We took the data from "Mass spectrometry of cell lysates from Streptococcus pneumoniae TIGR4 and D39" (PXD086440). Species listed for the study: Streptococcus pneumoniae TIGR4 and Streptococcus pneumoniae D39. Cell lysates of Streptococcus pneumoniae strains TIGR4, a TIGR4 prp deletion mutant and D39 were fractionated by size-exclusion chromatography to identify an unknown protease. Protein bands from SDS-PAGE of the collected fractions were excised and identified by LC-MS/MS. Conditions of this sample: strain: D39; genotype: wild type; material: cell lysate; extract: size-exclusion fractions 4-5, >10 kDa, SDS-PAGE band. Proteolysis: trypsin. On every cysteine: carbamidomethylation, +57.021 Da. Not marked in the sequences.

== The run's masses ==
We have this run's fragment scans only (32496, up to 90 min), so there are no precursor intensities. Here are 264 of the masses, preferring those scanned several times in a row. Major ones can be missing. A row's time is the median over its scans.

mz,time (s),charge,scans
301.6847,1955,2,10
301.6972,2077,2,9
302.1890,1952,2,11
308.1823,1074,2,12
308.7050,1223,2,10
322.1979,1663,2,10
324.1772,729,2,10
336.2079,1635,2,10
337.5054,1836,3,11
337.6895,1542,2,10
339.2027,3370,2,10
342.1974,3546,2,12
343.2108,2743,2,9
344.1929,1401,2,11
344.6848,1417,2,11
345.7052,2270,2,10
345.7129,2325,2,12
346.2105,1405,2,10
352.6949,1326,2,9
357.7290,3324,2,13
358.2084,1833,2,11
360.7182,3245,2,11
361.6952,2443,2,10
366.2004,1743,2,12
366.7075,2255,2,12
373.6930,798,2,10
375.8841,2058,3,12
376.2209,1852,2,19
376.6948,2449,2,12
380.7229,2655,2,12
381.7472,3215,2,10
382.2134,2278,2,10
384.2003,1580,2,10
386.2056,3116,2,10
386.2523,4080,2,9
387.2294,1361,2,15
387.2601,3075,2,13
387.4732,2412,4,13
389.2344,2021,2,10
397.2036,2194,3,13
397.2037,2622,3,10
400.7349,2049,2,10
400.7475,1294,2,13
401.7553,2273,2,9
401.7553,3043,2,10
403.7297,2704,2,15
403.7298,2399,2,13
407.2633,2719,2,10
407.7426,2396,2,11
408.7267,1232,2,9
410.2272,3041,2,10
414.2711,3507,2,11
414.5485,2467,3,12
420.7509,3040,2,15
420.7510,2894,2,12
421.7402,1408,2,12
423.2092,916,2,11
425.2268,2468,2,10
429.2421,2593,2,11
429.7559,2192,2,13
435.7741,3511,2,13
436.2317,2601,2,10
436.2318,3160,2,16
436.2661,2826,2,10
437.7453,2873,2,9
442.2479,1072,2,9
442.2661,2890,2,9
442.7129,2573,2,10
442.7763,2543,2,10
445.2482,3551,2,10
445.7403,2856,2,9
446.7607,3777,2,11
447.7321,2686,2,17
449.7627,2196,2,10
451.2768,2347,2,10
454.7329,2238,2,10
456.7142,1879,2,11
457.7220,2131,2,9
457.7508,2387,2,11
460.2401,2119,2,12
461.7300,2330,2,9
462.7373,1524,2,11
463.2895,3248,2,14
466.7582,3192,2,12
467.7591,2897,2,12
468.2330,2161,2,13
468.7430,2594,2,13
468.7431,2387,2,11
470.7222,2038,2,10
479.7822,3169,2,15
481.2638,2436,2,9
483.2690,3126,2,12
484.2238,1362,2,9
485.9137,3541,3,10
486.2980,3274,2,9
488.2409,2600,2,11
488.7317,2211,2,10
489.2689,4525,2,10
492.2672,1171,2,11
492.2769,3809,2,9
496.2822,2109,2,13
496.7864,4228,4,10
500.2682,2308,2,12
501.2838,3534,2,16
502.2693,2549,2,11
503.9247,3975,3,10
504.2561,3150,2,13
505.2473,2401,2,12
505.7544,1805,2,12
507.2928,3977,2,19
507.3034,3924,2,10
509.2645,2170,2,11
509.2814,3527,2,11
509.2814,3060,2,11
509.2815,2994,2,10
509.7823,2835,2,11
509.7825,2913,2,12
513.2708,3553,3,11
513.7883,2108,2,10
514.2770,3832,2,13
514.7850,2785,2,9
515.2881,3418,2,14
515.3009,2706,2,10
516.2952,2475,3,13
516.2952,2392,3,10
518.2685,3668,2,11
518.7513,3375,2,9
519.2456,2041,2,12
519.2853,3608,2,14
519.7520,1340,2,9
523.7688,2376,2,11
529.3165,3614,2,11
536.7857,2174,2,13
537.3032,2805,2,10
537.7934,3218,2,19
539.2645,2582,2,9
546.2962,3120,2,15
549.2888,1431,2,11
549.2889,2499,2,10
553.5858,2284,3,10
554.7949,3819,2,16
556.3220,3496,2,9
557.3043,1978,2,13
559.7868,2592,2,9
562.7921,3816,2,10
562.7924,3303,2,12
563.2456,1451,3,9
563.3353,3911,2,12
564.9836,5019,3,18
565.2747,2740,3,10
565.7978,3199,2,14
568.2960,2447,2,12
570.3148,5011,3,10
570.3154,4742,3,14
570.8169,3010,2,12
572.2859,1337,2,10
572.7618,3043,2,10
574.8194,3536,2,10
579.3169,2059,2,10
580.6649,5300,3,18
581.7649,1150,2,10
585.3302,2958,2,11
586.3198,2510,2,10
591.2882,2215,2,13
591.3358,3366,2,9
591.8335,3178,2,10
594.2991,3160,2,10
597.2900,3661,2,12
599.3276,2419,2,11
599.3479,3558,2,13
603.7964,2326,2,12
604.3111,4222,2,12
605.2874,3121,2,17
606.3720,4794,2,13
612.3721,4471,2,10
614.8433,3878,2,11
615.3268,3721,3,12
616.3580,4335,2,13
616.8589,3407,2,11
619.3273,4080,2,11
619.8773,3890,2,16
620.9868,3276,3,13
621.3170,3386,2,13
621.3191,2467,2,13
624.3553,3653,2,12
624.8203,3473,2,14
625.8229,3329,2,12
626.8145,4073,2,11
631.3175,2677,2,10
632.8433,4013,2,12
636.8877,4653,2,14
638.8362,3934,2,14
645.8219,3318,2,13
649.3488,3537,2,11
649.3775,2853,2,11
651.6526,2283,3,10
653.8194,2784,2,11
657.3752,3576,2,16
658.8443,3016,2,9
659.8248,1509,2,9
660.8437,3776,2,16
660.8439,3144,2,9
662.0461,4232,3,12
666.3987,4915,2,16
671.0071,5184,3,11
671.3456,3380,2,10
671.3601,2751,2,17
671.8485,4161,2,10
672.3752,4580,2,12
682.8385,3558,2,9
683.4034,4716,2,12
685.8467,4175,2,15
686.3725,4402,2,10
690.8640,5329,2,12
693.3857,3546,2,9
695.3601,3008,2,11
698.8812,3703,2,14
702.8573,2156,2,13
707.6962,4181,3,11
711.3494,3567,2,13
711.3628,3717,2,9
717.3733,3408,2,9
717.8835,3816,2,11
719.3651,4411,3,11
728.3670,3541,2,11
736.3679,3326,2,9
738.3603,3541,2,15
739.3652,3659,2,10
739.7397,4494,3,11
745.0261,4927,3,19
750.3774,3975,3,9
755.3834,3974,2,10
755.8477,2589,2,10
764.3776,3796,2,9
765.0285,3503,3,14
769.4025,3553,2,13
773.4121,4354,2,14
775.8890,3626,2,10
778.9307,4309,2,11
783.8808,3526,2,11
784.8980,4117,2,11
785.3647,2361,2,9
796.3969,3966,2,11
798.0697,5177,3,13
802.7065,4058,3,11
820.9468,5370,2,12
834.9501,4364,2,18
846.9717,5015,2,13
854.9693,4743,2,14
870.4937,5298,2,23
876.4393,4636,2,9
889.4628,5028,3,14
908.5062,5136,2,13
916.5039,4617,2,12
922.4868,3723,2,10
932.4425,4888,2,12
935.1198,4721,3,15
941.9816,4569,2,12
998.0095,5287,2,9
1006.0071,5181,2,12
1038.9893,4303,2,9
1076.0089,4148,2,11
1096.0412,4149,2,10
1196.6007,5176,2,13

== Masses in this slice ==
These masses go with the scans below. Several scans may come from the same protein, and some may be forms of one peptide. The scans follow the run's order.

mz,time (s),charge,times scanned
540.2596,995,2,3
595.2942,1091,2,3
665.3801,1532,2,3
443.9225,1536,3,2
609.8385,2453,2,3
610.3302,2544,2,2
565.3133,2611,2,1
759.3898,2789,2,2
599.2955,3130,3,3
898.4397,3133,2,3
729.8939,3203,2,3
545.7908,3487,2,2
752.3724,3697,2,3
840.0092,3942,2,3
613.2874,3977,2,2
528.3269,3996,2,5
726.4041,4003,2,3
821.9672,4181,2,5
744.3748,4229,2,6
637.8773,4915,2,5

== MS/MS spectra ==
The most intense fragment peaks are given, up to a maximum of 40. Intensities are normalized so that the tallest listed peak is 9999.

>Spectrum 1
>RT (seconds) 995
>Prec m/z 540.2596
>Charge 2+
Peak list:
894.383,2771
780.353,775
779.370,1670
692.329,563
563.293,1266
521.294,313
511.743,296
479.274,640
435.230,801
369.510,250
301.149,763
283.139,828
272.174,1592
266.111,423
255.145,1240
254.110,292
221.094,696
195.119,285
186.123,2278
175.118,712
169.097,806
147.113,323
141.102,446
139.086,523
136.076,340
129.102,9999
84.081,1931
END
Suggested sequence: GKDSEQYPR
Posterior probability: 99%
From: Beta sliding clamp (dnaN, O06672)
Labelled peaks: 894.383 -> y7, 186.123 -> b2, 84.081 -> imm. K-NH3, 779.370 -> y6, 272.174 -> y2, 563.293 -> y4, 255.145 -> y2-NH3, 283.139 -> b3-H2O, 169.097 -> b2-NH3, 435.230 -> y3, 301.149 -> b3, 175.118 -> y1, 692.329 -> y5, 136.076 -> imm. Y, 511.743 -> y8^2

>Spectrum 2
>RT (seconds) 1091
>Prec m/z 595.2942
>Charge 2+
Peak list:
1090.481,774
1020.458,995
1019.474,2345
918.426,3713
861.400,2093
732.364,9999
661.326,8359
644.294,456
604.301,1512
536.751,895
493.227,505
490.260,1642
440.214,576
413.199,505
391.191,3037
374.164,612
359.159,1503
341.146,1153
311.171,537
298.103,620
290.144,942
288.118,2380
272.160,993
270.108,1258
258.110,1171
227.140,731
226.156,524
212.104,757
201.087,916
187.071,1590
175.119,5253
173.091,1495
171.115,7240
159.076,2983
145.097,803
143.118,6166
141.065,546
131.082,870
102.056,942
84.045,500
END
Suggested sequence: VATGEAGNVTDR
Posterior probability: 99%
From: Valine--tRNA ligase (valS, Q97S45)
Labelled peaks: 732.364 -> y7, 661.326 -> y6, 171.115 -> b2, 143.118 -> a2, 175.119 -> y1, 918.426 -> y9, 391.191 -> y3, 159.076 -> internal-TG, 288.118 -> internal-TGE, 1019.474 -> y10, 861.400 -> y8, 490.260 -> y4, 187.071 -> internal-GE, 604.301 -> y5, 359.159 -> internal-ATGE, 173.091 -> internal-AT, 270.108 -> internal-TGE-H2O, 258.110 -> internal-GEA, 272.160 -> b3, 290.144 -> y2, 102.056 -> imm. E, 201.087 -> internal-EA, 536.751 -> y11-H2O^2, 131.082 -> internal-TG-CO, 145.097 -> internal-AT-CO, 374.164 -> y3-NH3, 440.214 -> b5-H2O, 141.065 -> internal-TG-H2O, 311.171 -> b4-H2O, 84.045 -> imm. E-H2O, 644.294 -> y6-NH3

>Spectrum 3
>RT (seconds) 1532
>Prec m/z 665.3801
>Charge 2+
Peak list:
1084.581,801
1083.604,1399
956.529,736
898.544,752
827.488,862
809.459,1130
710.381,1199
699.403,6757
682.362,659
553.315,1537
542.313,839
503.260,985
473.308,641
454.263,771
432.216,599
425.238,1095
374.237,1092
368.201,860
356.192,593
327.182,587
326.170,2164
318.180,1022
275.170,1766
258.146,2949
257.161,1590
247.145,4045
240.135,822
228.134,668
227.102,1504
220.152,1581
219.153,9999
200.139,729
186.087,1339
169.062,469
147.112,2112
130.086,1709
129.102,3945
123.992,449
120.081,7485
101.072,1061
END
Suggested sequence: FVANAKPEVVQK
Posterior probability: 99%
From: Valine--tRNA ligase (valS, Q97S45)
Labelled peaks: 219.153 -> a2, 120.081 -> imm. F, 699.403 -> y6, 247.145 -> b2, 129.102 -> y1-H2O, 258.146 -> y2-NH3, 326.170 -> internal-PEV, 147.112 -> y1, 275.170 -> y2, 130.086 -> y1-NH3, 257.161 -> y2-H2O, 227.102 -> internal-PE, 1083.604 -> y10, 186.087 -> internal-AN, 425.238 -> internal-PEVV, 374.237 -> y3, 101.072 -> imm. Q, 318.180 -> b3, 503.260 -> b5, 827.488 -> y7, 542.313 -> y10^2, 454.263 -> internal-KPEV, 898.544 -> y8, 956.529 -> b9, 200.139 -> internal-AK, 228.134 -> internal-VQ, 473.308 -> y4, 432.216 -> b4, 356.192 -> b7-NH3^2

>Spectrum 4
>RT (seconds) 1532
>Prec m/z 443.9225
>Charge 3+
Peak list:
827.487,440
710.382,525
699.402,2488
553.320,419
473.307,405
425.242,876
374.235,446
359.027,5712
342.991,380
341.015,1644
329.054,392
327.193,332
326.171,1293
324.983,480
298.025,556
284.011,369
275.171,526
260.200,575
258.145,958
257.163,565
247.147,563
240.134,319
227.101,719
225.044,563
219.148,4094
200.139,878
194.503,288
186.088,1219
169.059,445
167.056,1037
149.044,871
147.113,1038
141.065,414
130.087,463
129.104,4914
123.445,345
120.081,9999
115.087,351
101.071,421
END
The same neutral mass as scan 3, in a different charge state and at about the same time. Shared peaks include that scan's b2, y1, y2, y3, y4, y6 and y7.
Suggested sequence: FVANAKPEVVQK
Posterior probability: 99%
From: Valine--tRNA ligase (valS, Q97S45)
Labelled peaks: 120.081 -> imm. F, 219.148 -> a2, 699.402 -> y6, 326.171 -> internal-PEV, 186.088 -> internal-AN, 147.113 -> y1, 258.145 -> y2-NH3, 200.139 -> internal-AK, 227.101 -> internal-PE, 247.147 -> b2, 275.171 -> y2, 130.087 -> y1-NH3, 374.235 -> y3, 827.487 -> y7, 101.071 -> imm. Q, 473.307 -> y4

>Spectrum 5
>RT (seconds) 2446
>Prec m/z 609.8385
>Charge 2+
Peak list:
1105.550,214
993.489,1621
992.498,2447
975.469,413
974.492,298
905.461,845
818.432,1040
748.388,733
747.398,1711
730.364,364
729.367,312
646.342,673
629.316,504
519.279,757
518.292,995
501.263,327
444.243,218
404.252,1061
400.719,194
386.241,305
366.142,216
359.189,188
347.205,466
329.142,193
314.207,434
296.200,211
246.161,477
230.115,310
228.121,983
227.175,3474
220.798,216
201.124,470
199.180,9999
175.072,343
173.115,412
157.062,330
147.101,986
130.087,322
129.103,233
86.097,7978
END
Suggested sequence: LLSSATQNGTVK
Posterior probability: 99%
From: Beta sliding clamp (dnaN, O06672)
Labelled peaks: 199.180 -> a2, 86.097 -> imm. L/I, 227.175 -> b2, 992.498 -> y10, 747.398 -> y7, 404.252 -> y4, 818.432 -> y8, 518.292 -> y5, 905.461 -> y9, 646.342 -> y6, 629.316 -> y6-NH3, 201.124 -> internal-LS, 314.207 -> b3, 975.469 -> y10-NH3, 730.364 -> y7-NH3, 175.072 -> internal-SS, 157.062 -> internal-SS-H2O, 501.263 -> y5-NH3, 130.087 -> y1-NH3, 230.115 -> internal-TQ, 386.241 -> y4-H2O, 974.492 -> y10-H2O, 129.103 -> y1-H2O, 296.200 -> b3-H2O, 400.719 -> y8-H2O^2, 359.189 -> internal-LSSA

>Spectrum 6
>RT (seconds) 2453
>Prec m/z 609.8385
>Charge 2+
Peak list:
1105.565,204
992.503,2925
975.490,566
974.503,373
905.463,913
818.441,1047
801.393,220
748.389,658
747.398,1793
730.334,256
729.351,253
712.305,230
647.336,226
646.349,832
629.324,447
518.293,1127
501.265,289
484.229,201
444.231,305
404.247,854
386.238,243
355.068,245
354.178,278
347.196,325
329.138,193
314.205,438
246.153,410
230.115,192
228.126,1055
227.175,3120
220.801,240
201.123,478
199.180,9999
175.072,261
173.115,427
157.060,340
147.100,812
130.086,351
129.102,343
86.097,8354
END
The same precursor as scan 5 and at about the same time. Recurring here: scan 5's b3, y4, y5, y6, y7, y8, y9 and y10.
Suggested sequence: LLSSATQNGTVK
Posterior probability: 99%
From: Beta sliding clamp (dnaN, O06672)
Labelled peaks: 199.180 -> a2, 86.097 -> imm. L/I, 227.175 -> b2, 992.503 -> y10, 747.398 -> y7, 518.293 -> y5, 818.441 -> y8, 905.463 -> y9, 404.247 -> y4, 646.349 -> y6, 975.490 -> y10-NH3, 201.123 -> internal-LS, 629.324 -> y6-NH3, 314.205 -> b3, 974.503 -> y10-H2O, 130.086 -> y1-NH3, 129.102 -> y1-H2O, 157.060 -> internal-SS-H2O, 444.231 -> y9-H2O^2, 501.265 -> y5-NH3, 175.072 -> internal-SS, 386.238 -> y4-H2O, 1105.565 -> y11, 230.115 -> internal-TQ

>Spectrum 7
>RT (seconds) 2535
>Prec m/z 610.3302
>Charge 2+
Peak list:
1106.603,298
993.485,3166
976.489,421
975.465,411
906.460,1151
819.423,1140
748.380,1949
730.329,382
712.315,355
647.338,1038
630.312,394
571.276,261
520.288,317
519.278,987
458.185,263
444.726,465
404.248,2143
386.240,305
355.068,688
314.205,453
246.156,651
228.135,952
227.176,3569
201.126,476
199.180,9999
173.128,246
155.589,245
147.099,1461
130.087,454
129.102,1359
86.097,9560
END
Compared with scan 5, this peptide measures about 0.98 Da heavier. Shared peaks include that scan's b2, b3 and y4. Shifted by that mass: scan 5's y5 to 519.278, y6 to 647.338, y7 to 748.380, y8 to 819.423, y9 to 906.460.
Suggested sequence: LLSSATQN(deam)GTVK
Posterior probability: 99%
From: Beta sliding clamp (dnaN, O06672)
Labelled peaks: 199.180 -> a2, 86.097 -> imm. L/I, 227.176 -> b2, 993.485 -> y10, 404.248 -> y4, 748.380 -> y7, 129.102 -> y1-H2O, 906.460 -> y9, 819.423 -> y8, 647.338 -> y6, 519.278 -> y5, 444.726 -> y9-H2O^2, 130.087 -> y1-NH3, 314.205 -> b3, 975.465 -> y10-H2O, 630.312 -> y6-NH3, 386.240 -> y4-H2O

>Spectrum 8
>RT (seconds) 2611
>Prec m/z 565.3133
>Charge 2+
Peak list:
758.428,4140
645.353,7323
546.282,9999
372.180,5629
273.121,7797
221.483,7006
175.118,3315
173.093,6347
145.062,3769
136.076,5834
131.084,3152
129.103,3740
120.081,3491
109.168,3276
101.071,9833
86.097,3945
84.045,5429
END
Suggested sequence: SGQVLVN(deam)GQVK
Posterior probability: 85%
Alternative assignments: SGQVLVNGQ(deam)VK, 10%
The site of the modification is ambiguous.
From: Pseudouridine synthase (rluD, A0A0H2ZLJ4)
Labelled peaks for the first candidate: 546.282 -> y5, 101.071 -> imm. Q, 273.121 -> b3, 645.353 -> y6, 84.045 -> imm. Q-NH3, 758.428 -> y7, 86.097 -> imm. L/I, 145.062 -> b2, 129.103 -> y1-H2O

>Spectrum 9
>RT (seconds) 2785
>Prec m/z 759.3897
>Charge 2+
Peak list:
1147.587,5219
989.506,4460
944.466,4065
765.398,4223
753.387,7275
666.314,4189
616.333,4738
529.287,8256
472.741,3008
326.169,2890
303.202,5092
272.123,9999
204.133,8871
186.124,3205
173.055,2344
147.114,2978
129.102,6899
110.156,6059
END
Suggested sequence: DGVVSAHVHSPEVGK
Posterior probability: 99%
From: Beta sliding clamp (dnaN, O06672)
Labelled peaks: 272.123 -> b3, 204.133 -> y2, 753.387 -> y7, 129.102 -> y1-H2O, 1147.587 -> y11, 303.202 -> y3, 616.333 -> y6, 989.506 -> y9, 765.398 -> b8, 666.314 -> b7, 186.124 -> y2-H2O, 147.114 -> y1, 326.169 -> internal-PEV, 173.055 -> b2

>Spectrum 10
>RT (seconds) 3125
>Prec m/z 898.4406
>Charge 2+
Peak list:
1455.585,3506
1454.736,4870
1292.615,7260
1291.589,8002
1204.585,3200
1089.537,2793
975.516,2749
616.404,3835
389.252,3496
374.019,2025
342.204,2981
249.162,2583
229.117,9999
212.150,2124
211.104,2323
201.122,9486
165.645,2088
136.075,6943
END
Suggested sequence: EVLYSDNEDDKVITR
Posterior probability: 99%
From: Valine--tRNA ligase (valS, Q97S45)
Labelled peaks: 229.117 -> b2, 201.122 -> a2, 1291.589 -> y11, 136.075 -> imm. Y, 616.404 -> y5, 389.252 -> y3, 1204.585 -> y10, 342.204 -> b3, 1089.537 -> y9, 975.516 -> y8, 211.104 -> b2-H2O

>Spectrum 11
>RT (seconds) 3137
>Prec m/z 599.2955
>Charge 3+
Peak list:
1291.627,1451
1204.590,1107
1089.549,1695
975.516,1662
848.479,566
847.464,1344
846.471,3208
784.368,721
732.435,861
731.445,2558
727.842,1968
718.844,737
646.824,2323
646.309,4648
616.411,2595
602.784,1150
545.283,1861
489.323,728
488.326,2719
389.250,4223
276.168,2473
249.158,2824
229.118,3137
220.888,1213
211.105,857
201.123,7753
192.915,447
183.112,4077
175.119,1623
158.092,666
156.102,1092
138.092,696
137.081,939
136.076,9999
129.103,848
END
The same neutral mass as scan 10, at another charge and at about the same time. Shared peaks include that scan's b2, y3, y5, y8, y9 and y10.
Suggested sequence: EVLYSDNEDDKVITR
Posterior probability: 99%
From: Valine--tRNA ligase (valS, Q97S45)
Labelled peaks: 136.076 -> imm. Y, 201.123 -> a2, 646.309 -> y11^2, 389.250 -> y3, 846.471 -> y7, 229.118 -> b2, 488.326 -> y4, 616.411 -> y5, 731.445 -> y6, 276.168 -> y2, 727.842 -> y12^2, 545.283 -> y9^2, 1089.549 -> y9, 975.516 -> y8, 175.119 -> y1, 1291.627 -> y11, 602.784 -> y10^2, 1204.590 -> y10, 137.081 -> imm. Y M+1, 211.105 -> b2-H2O, 718.844 -> y12-H2O^2, 158.092 -> y1-NH3

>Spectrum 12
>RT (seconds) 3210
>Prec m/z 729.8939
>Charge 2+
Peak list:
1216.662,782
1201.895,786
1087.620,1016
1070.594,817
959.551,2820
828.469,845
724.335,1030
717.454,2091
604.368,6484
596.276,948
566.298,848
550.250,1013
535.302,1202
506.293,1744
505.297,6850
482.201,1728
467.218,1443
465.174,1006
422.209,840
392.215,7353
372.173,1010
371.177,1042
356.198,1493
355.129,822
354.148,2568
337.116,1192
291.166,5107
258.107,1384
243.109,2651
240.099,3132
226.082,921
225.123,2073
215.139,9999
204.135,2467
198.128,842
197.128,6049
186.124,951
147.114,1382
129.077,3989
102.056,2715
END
Suggested sequence: EIEQNQIVLTSGK
Posterior probability: 99%
From: Beta sliding clamp (dnaN, O06672)
Labelled peaks: 215.139 -> a2, 392.215 -> y4, 505.297 -> y5, 604.368 -> y6, 291.166 -> y3, 240.099 -> internal-EQ-H2O, 959.551 -> y9, 102.056 -> a1, 243.109 -> internal-QN, 204.135 -> y2, 717.454 -> y7, 225.123 -> b2-H2O, 258.107 -> internal-EQ, 147.114 -> y1, 535.302 -> y10-H2O^2, 724.335 -> b6-H2O, 1087.620 -> y10, 372.173 -> b3, 186.124 -> y2-H2O, 596.276 -> b5-H2O, 828.469 -> y8-NH3, 1070.594 -> y10-NH3, 1216.662 -> y11

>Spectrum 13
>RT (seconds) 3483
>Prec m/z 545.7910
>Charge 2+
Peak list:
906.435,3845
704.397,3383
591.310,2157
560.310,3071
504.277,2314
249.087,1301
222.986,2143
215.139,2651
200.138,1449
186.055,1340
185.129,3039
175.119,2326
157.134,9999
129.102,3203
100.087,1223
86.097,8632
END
Suggested sequence: ALSDLSELSR
Posterior probability: 99%
From: Pseudouridine synthase (rluD, A0A0H2ZLJ4)
Labelled peaks: 157.134 -> a2, 86.097 -> imm. L/I, 704.397 -> y6, 185.129 -> b2, 175.119 -> y1, 504.277 -> y4, 591.310 -> y5

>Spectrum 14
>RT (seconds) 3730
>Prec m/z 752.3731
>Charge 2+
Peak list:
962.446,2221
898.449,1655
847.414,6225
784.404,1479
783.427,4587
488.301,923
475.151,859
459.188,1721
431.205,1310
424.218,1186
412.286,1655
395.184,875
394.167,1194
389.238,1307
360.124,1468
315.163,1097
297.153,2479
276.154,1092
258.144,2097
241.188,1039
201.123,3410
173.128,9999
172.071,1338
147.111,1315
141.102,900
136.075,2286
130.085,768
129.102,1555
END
Suggested sequence: SLGNGIDPM(ox)DVIEK
Posterior probability: 99%
From: Valine--tRNA ligase (valS, Q97S45)
Labelled peaks: 173.128 -> a2, 847.414 -> y7, 783.427 -> y7-CH4SO, 201.123 -> b2, 962.446 -> y8, 258.144 -> b3, 459.188 -> internal-PM(ox)DV, 898.449 -> y8-CH4SO, 129.102 -> y1-H2O, 360.124 -> internal-DPM(ox), 172.071 -> internal-GN, 147.111 -> y1, 389.238 -> y3, 424.218 -> y7^2, 276.154 -> y2, 488.301 -> y4, 475.151 -> internal-DPM(ox)D, 130.085 -> y1-NH3

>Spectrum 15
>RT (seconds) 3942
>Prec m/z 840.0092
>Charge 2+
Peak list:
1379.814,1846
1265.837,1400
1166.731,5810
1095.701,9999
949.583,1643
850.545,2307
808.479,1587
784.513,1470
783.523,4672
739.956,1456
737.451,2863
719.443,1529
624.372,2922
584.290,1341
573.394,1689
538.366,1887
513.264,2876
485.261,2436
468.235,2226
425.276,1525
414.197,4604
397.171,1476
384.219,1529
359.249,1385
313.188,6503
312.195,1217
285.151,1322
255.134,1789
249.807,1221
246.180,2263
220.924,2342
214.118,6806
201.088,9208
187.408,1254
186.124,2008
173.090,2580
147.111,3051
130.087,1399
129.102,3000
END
Suggested sequence: AEVNVAPSKPITILVK
Posterior probability: 99%
From: Valine--tRNA ligase (valS, Q97S45)
Labelled peaks: 1095.701 -> y10, 201.088 -> b2, 214.118 -> internal-VN, 1166.731 -> y11, 783.523 -> y7, 414.197 -> b4, 147.111 -> y1, 129.102 -> y1-H2O, 513.264 -> b5, 173.090 -> a2, 246.180 -> y2, 186.124 -> internal-VN-CO, 573.394 -> y5, 384.219 -> internal-VNVA, 425.276 -> internal-PITI, 397.171 -> b4-NH3, 739.956 -> y14^2, 1265.837 -> y12, 130.087 -> y1-NH3, 584.290 -> b6

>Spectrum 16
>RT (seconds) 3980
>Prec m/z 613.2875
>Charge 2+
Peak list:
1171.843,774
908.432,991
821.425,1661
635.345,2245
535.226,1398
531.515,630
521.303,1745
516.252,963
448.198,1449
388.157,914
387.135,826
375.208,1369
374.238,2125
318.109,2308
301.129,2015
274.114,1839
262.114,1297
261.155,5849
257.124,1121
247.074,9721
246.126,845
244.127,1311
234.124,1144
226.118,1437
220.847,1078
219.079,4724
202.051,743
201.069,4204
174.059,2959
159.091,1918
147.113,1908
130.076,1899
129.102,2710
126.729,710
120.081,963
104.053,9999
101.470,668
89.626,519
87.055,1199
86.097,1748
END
Suggested sequence: MDASWNFINK
Posterior probability: 99%
From: Valine--tRNA ligase (valS, Q97S45)
Labelled peaks: 104.053 -> imm. M, 247.074 -> b2, 261.155 -> y2, 219.079 -> a2, 129.102 -> y1-H2O, 318.109 -> b3, 635.345 -> y5, 374.238 -> y3, 301.129 -> internal-WN, 159.091 -> imm. W, 147.113 -> y1, 86.097 -> imm. L/I, 521.303 -> y4, 821.425 -> y6, 448.198 -> internal-WNF, 535.226 -> internal-SWNF, 244.127 -> y2-NH3, 262.114 -> internal-NF, 87.055 -> imm. N, 234.124 -> internal-NF-CO, 120.081 -> imm. F, 388.157 -> internal-SWN, 387.135 -> b4-H2O

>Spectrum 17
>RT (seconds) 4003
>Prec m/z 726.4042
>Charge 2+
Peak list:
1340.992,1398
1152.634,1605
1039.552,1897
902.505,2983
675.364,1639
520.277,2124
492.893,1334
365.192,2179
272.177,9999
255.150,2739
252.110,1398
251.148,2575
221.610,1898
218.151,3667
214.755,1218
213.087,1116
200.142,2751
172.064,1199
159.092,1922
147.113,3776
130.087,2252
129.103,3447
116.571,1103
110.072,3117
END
Suggested sequence: WILHNLNETIAK
Posterior probability: 99%
From: Valine--tRNA ligase (valS, Q97S45)
Labelled peaks: 272.177 -> a2, 147.113 -> y1, 218.151 -> y2, 129.103 -> y1-H2O, 110.072 -> imm. H, 902.505 -> y8, 251.148 -> internal-LH, 130.087 -> y1-NH3, 365.192 -> internal-LHN, 520.277 -> y9^2, 159.092 -> imm. W, 1039.552 -> y9, 675.364 -> y6, 1152.634 -> y10, 252.110 -> internal-HN

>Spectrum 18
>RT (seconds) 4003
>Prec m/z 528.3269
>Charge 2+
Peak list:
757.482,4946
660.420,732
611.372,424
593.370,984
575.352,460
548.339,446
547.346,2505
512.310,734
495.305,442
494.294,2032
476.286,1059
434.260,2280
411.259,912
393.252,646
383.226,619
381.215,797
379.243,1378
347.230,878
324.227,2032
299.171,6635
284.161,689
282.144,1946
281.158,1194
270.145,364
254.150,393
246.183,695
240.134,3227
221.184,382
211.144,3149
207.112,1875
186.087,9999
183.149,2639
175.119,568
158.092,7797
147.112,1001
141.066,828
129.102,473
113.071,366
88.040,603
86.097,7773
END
Suggested sequence: NAIPILSTVK
Posterior probability: 99%
From: Beta sliding clamp (dnaN, O06672)
Labelled peaks: 186.087 -> b2, 158.092 -> a2, 86.097 -> imm. L/I, 299.171 -> b3, 757.482 -> y7, 211.144 -> internal-IP, 183.149 -> internal-IP-CO, 547.346 -> y5, 434.260 -> y4, 324.227 -> internal-IPI, 282.144 -> b3-NH3, 379.243 -> y7^2, 281.158 -> b3-H2O, 147.112 -> y1, 411.259 -> internal-PILS, 347.230 -> y3, 512.310 -> internal-PILST, 660.420 -> y6, 246.183 -> y2, 129.102 -> y1-H2O, 611.372 -> internal-PILSTV

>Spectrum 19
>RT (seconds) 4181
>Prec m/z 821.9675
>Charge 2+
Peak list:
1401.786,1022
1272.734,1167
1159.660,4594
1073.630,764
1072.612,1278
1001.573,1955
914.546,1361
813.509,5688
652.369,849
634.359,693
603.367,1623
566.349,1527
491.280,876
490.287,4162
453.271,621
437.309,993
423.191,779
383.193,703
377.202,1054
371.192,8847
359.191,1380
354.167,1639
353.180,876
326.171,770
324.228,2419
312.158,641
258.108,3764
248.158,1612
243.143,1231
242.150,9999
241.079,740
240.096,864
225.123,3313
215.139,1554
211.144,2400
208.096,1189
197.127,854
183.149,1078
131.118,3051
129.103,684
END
Suggested sequence: IQEISASTPLILETK
Posterior probability: 99%
From: Beta sliding clamp (dnaN, O06672)
Labelled peaks: 242.150 -> b2, 371.192 -> b3, 813.509 -> y7, 1159.660 -> y11, 490.287 -> y4, 258.108 -> internal-QE, 225.123 -> b2-NH3, 324.228 -> internal-PLI, 211.144 -> internal-PL, 1001.573 -> y9, 354.167 -> b3-NH3, 603.367 -> y5, 248.158 -> y2, 566.349 -> internal-PLILE, 359.191 -> y3-H2O, 914.546 -> y8, 1072.612 -> y10, 1272.734 -> y12, 183.149 -> internal-PL-CO, 377.202 -> y3, 1401.786 -> y13, 437.309 -> internal-PLIL, 353.180 -> b3-H2O, 240.096 -> internal-QE-H2O, 129.103 -> y1-H2O

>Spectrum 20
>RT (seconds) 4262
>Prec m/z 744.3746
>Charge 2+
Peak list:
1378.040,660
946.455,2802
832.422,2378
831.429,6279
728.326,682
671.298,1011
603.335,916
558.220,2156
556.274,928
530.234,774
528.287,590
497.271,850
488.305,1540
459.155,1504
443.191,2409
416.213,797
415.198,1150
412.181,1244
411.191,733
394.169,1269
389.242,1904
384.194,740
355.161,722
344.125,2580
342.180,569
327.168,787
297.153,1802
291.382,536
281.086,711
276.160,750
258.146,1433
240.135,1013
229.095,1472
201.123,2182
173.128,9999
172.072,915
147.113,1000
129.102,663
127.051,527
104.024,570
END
Compared with scan 14, this peptide measures about 16.00 Da lighter. Recurring here: scan 14's b2, b3, y1, y2, y3 and y4. Moved by the same mass, divided by the ion's charge: that scan's y7 to 831.429, y7^2 to 416.213, y8 to 946.455.
Suggested sequence: SLGNGIDPMDVIEK
Posterior probability: 99%
From: Valine--tRNA ligase (valS, Q97S45)
Labelled peaks: 173.128 -> a2, 831.429 -> y7, 946.455 -> y8, 344.125 -> internal-DPM, 201.123 -> b2, 389.242 -> y3, 488.305 -> y4, 459.155 -> internal-DPMD, 229.095 -> internal-GNG, 258.146 -> b3, 412.181 -> b5-NH3, 240.135 -> b3-H2O, 147.113 -> y1, 603.335 -> y5, 172.072 -> internal-GN, 416.213 -> y7^2, 276.160 -> y2, 355.161 -> b4-NH3, 129.102 -> y1-H2O

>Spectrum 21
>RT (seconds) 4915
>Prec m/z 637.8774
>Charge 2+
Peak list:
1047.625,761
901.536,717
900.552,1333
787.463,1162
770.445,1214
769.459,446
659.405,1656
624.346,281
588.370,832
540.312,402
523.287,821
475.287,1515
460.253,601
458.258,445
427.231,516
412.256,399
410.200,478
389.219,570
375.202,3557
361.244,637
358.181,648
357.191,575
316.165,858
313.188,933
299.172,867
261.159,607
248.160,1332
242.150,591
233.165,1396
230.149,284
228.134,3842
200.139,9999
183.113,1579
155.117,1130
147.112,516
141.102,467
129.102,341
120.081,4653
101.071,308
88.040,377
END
Suggested sequence: NLFLQALNITK
Posterior probability: 99%
From: a variant or close relative of Beta sliding clamp (dnaN, O06672)
Labelled peaks: 200.139 -> a2, 120.081 -> imm. F, 228.134 -> b2, 375.202 -> b3, 659.405 -> y6, 475.287 -> y4, 233.165 -> internal-LF-CO, 900.552 -> y8, 248.160 -> y2, 770.445 -> y7-NH3, 787.463 -> y7, 313.188 -> internal-LQA, 299.172 -> internal-ALN, 588.370 -> y5, 1047.625 -> y9, 361.244 -> y3, 261.159 -> internal-LF, 460.253 -> internal-FLQA, 242.150 -> internal-LQ, 357.191 -> b3-H2O, 389.219 -> internal-FLQ, 427.231 -> internal-QALN, 147.112 -> y1, 769.459 -> y7-H2O, 458.258 -> y4-NH3, 412.256 -> internal-ALNI, 129.102 -> y1-H2O, 101.071 -> imm. Q, 230.149 -> y2-H2O

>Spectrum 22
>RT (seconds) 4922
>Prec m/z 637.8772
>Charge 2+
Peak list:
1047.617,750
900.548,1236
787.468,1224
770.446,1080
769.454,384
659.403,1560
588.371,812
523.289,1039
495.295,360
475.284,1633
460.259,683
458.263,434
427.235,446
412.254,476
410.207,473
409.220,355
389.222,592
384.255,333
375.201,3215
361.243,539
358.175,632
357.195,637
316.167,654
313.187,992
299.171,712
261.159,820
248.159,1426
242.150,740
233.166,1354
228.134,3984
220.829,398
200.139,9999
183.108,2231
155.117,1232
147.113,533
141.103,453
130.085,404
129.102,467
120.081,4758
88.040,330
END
The same precursor as scan 21 and at about the same time. The peaks in common include scan 21's y2, y3, y4, y5, y6, y7, y8 and y9.
Suggested sequence: NLFLQALNITK
Posterior probability: 99%
From: a variant or close relative of Beta sliding clamp (dnaN, O06672)
Labelled peaks: 200.139 -> a2, 120.081 -> imm. F, 228.134 -> b2, 375.201 -> b3, 475.284 -> y4, 659.403 -> y6, 248.159 -> y2, 233.166 -> internal-LF-CO, 900.548 -> y8, 787.468 -> y7, 770.446 -> y7-NH3, 313.187 -> internal-LQA, 261.159 -> internal-LF, 588.371 -> y5, 1047.617 -> y9, 242.150 -> internal-LQ, 299.171 -> internal-ALN, 357.195 -> b3-H2O, 358.175 -> b3-NH3, 361.243 -> y3, 147.113 -> y1, 412.254 -> internal-ALNI, 129.102 -> y1-H2O, 458.263 -> y4-NH3, 130.085 -> y1-NH3, 769.454 -> y7-H2O

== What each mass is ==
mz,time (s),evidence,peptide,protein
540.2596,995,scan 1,GKDSEQYPR,dnaN
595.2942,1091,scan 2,VATGEAGNVTDR,valS
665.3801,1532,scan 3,FVANAKPEVVQK,valS
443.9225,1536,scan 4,FVANAKPEVVQK,valS
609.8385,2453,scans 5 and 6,LLSSATQNGTVK,dnaN
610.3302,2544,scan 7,LLSSATQN(deam)GTVK,dnaN
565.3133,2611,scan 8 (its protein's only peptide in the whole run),SGQVLVN(deam)GQVK (site uncertain),rluD (rests on one peptide)
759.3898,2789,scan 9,DGVVSAHVHSPEVGK,dnaN
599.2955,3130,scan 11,EVLYSDNEDDKVITR,valS
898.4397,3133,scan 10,EVLYSDNEDDKVITR,valS
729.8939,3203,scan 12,EIEQNQIVLTSGK,dnaN
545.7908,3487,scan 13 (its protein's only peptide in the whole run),ALSDLSELSR,rluD (rests on one peptide)
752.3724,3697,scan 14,SLGNGIDPM(ox)DVIEK,valS
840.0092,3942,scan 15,AEVNVAPSKPITILVK,valS
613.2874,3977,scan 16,MDASWNFINK,valS
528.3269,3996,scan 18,NAIPILSTVK,dnaN
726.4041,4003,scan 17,WILHNLNETIAK,valS
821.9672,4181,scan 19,IQEISASTPLILETK,dnaN
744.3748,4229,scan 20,SLGNGIDPMDVIEK,valS
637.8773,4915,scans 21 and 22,NLFLQALNITK,a variant or close relative of dnaN

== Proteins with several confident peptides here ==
- Scans 1, 5, 6, 7, 9, 12, 18, 19, 21 and 22: 7 peptides of Beta sliding clamp (dnaN, O06672) or of its close relatives.
- Scans 2, 3, 4, 10, 11, 14, 15, 16, 17 and 20: 7 peptides of Valine--tRNA ligase (valS, Q97S45). These scans cover residues 524-537, 564-573, 600-623, 658-672, 742-757 and 845-856 of its 883 residues.
- Scans 8 and 13: 2 peptides of Pseudouridine synthase (rluD, A0A0H2ZLJ4). These scans cover residues 15-24 and 33-43 of its 295 residues.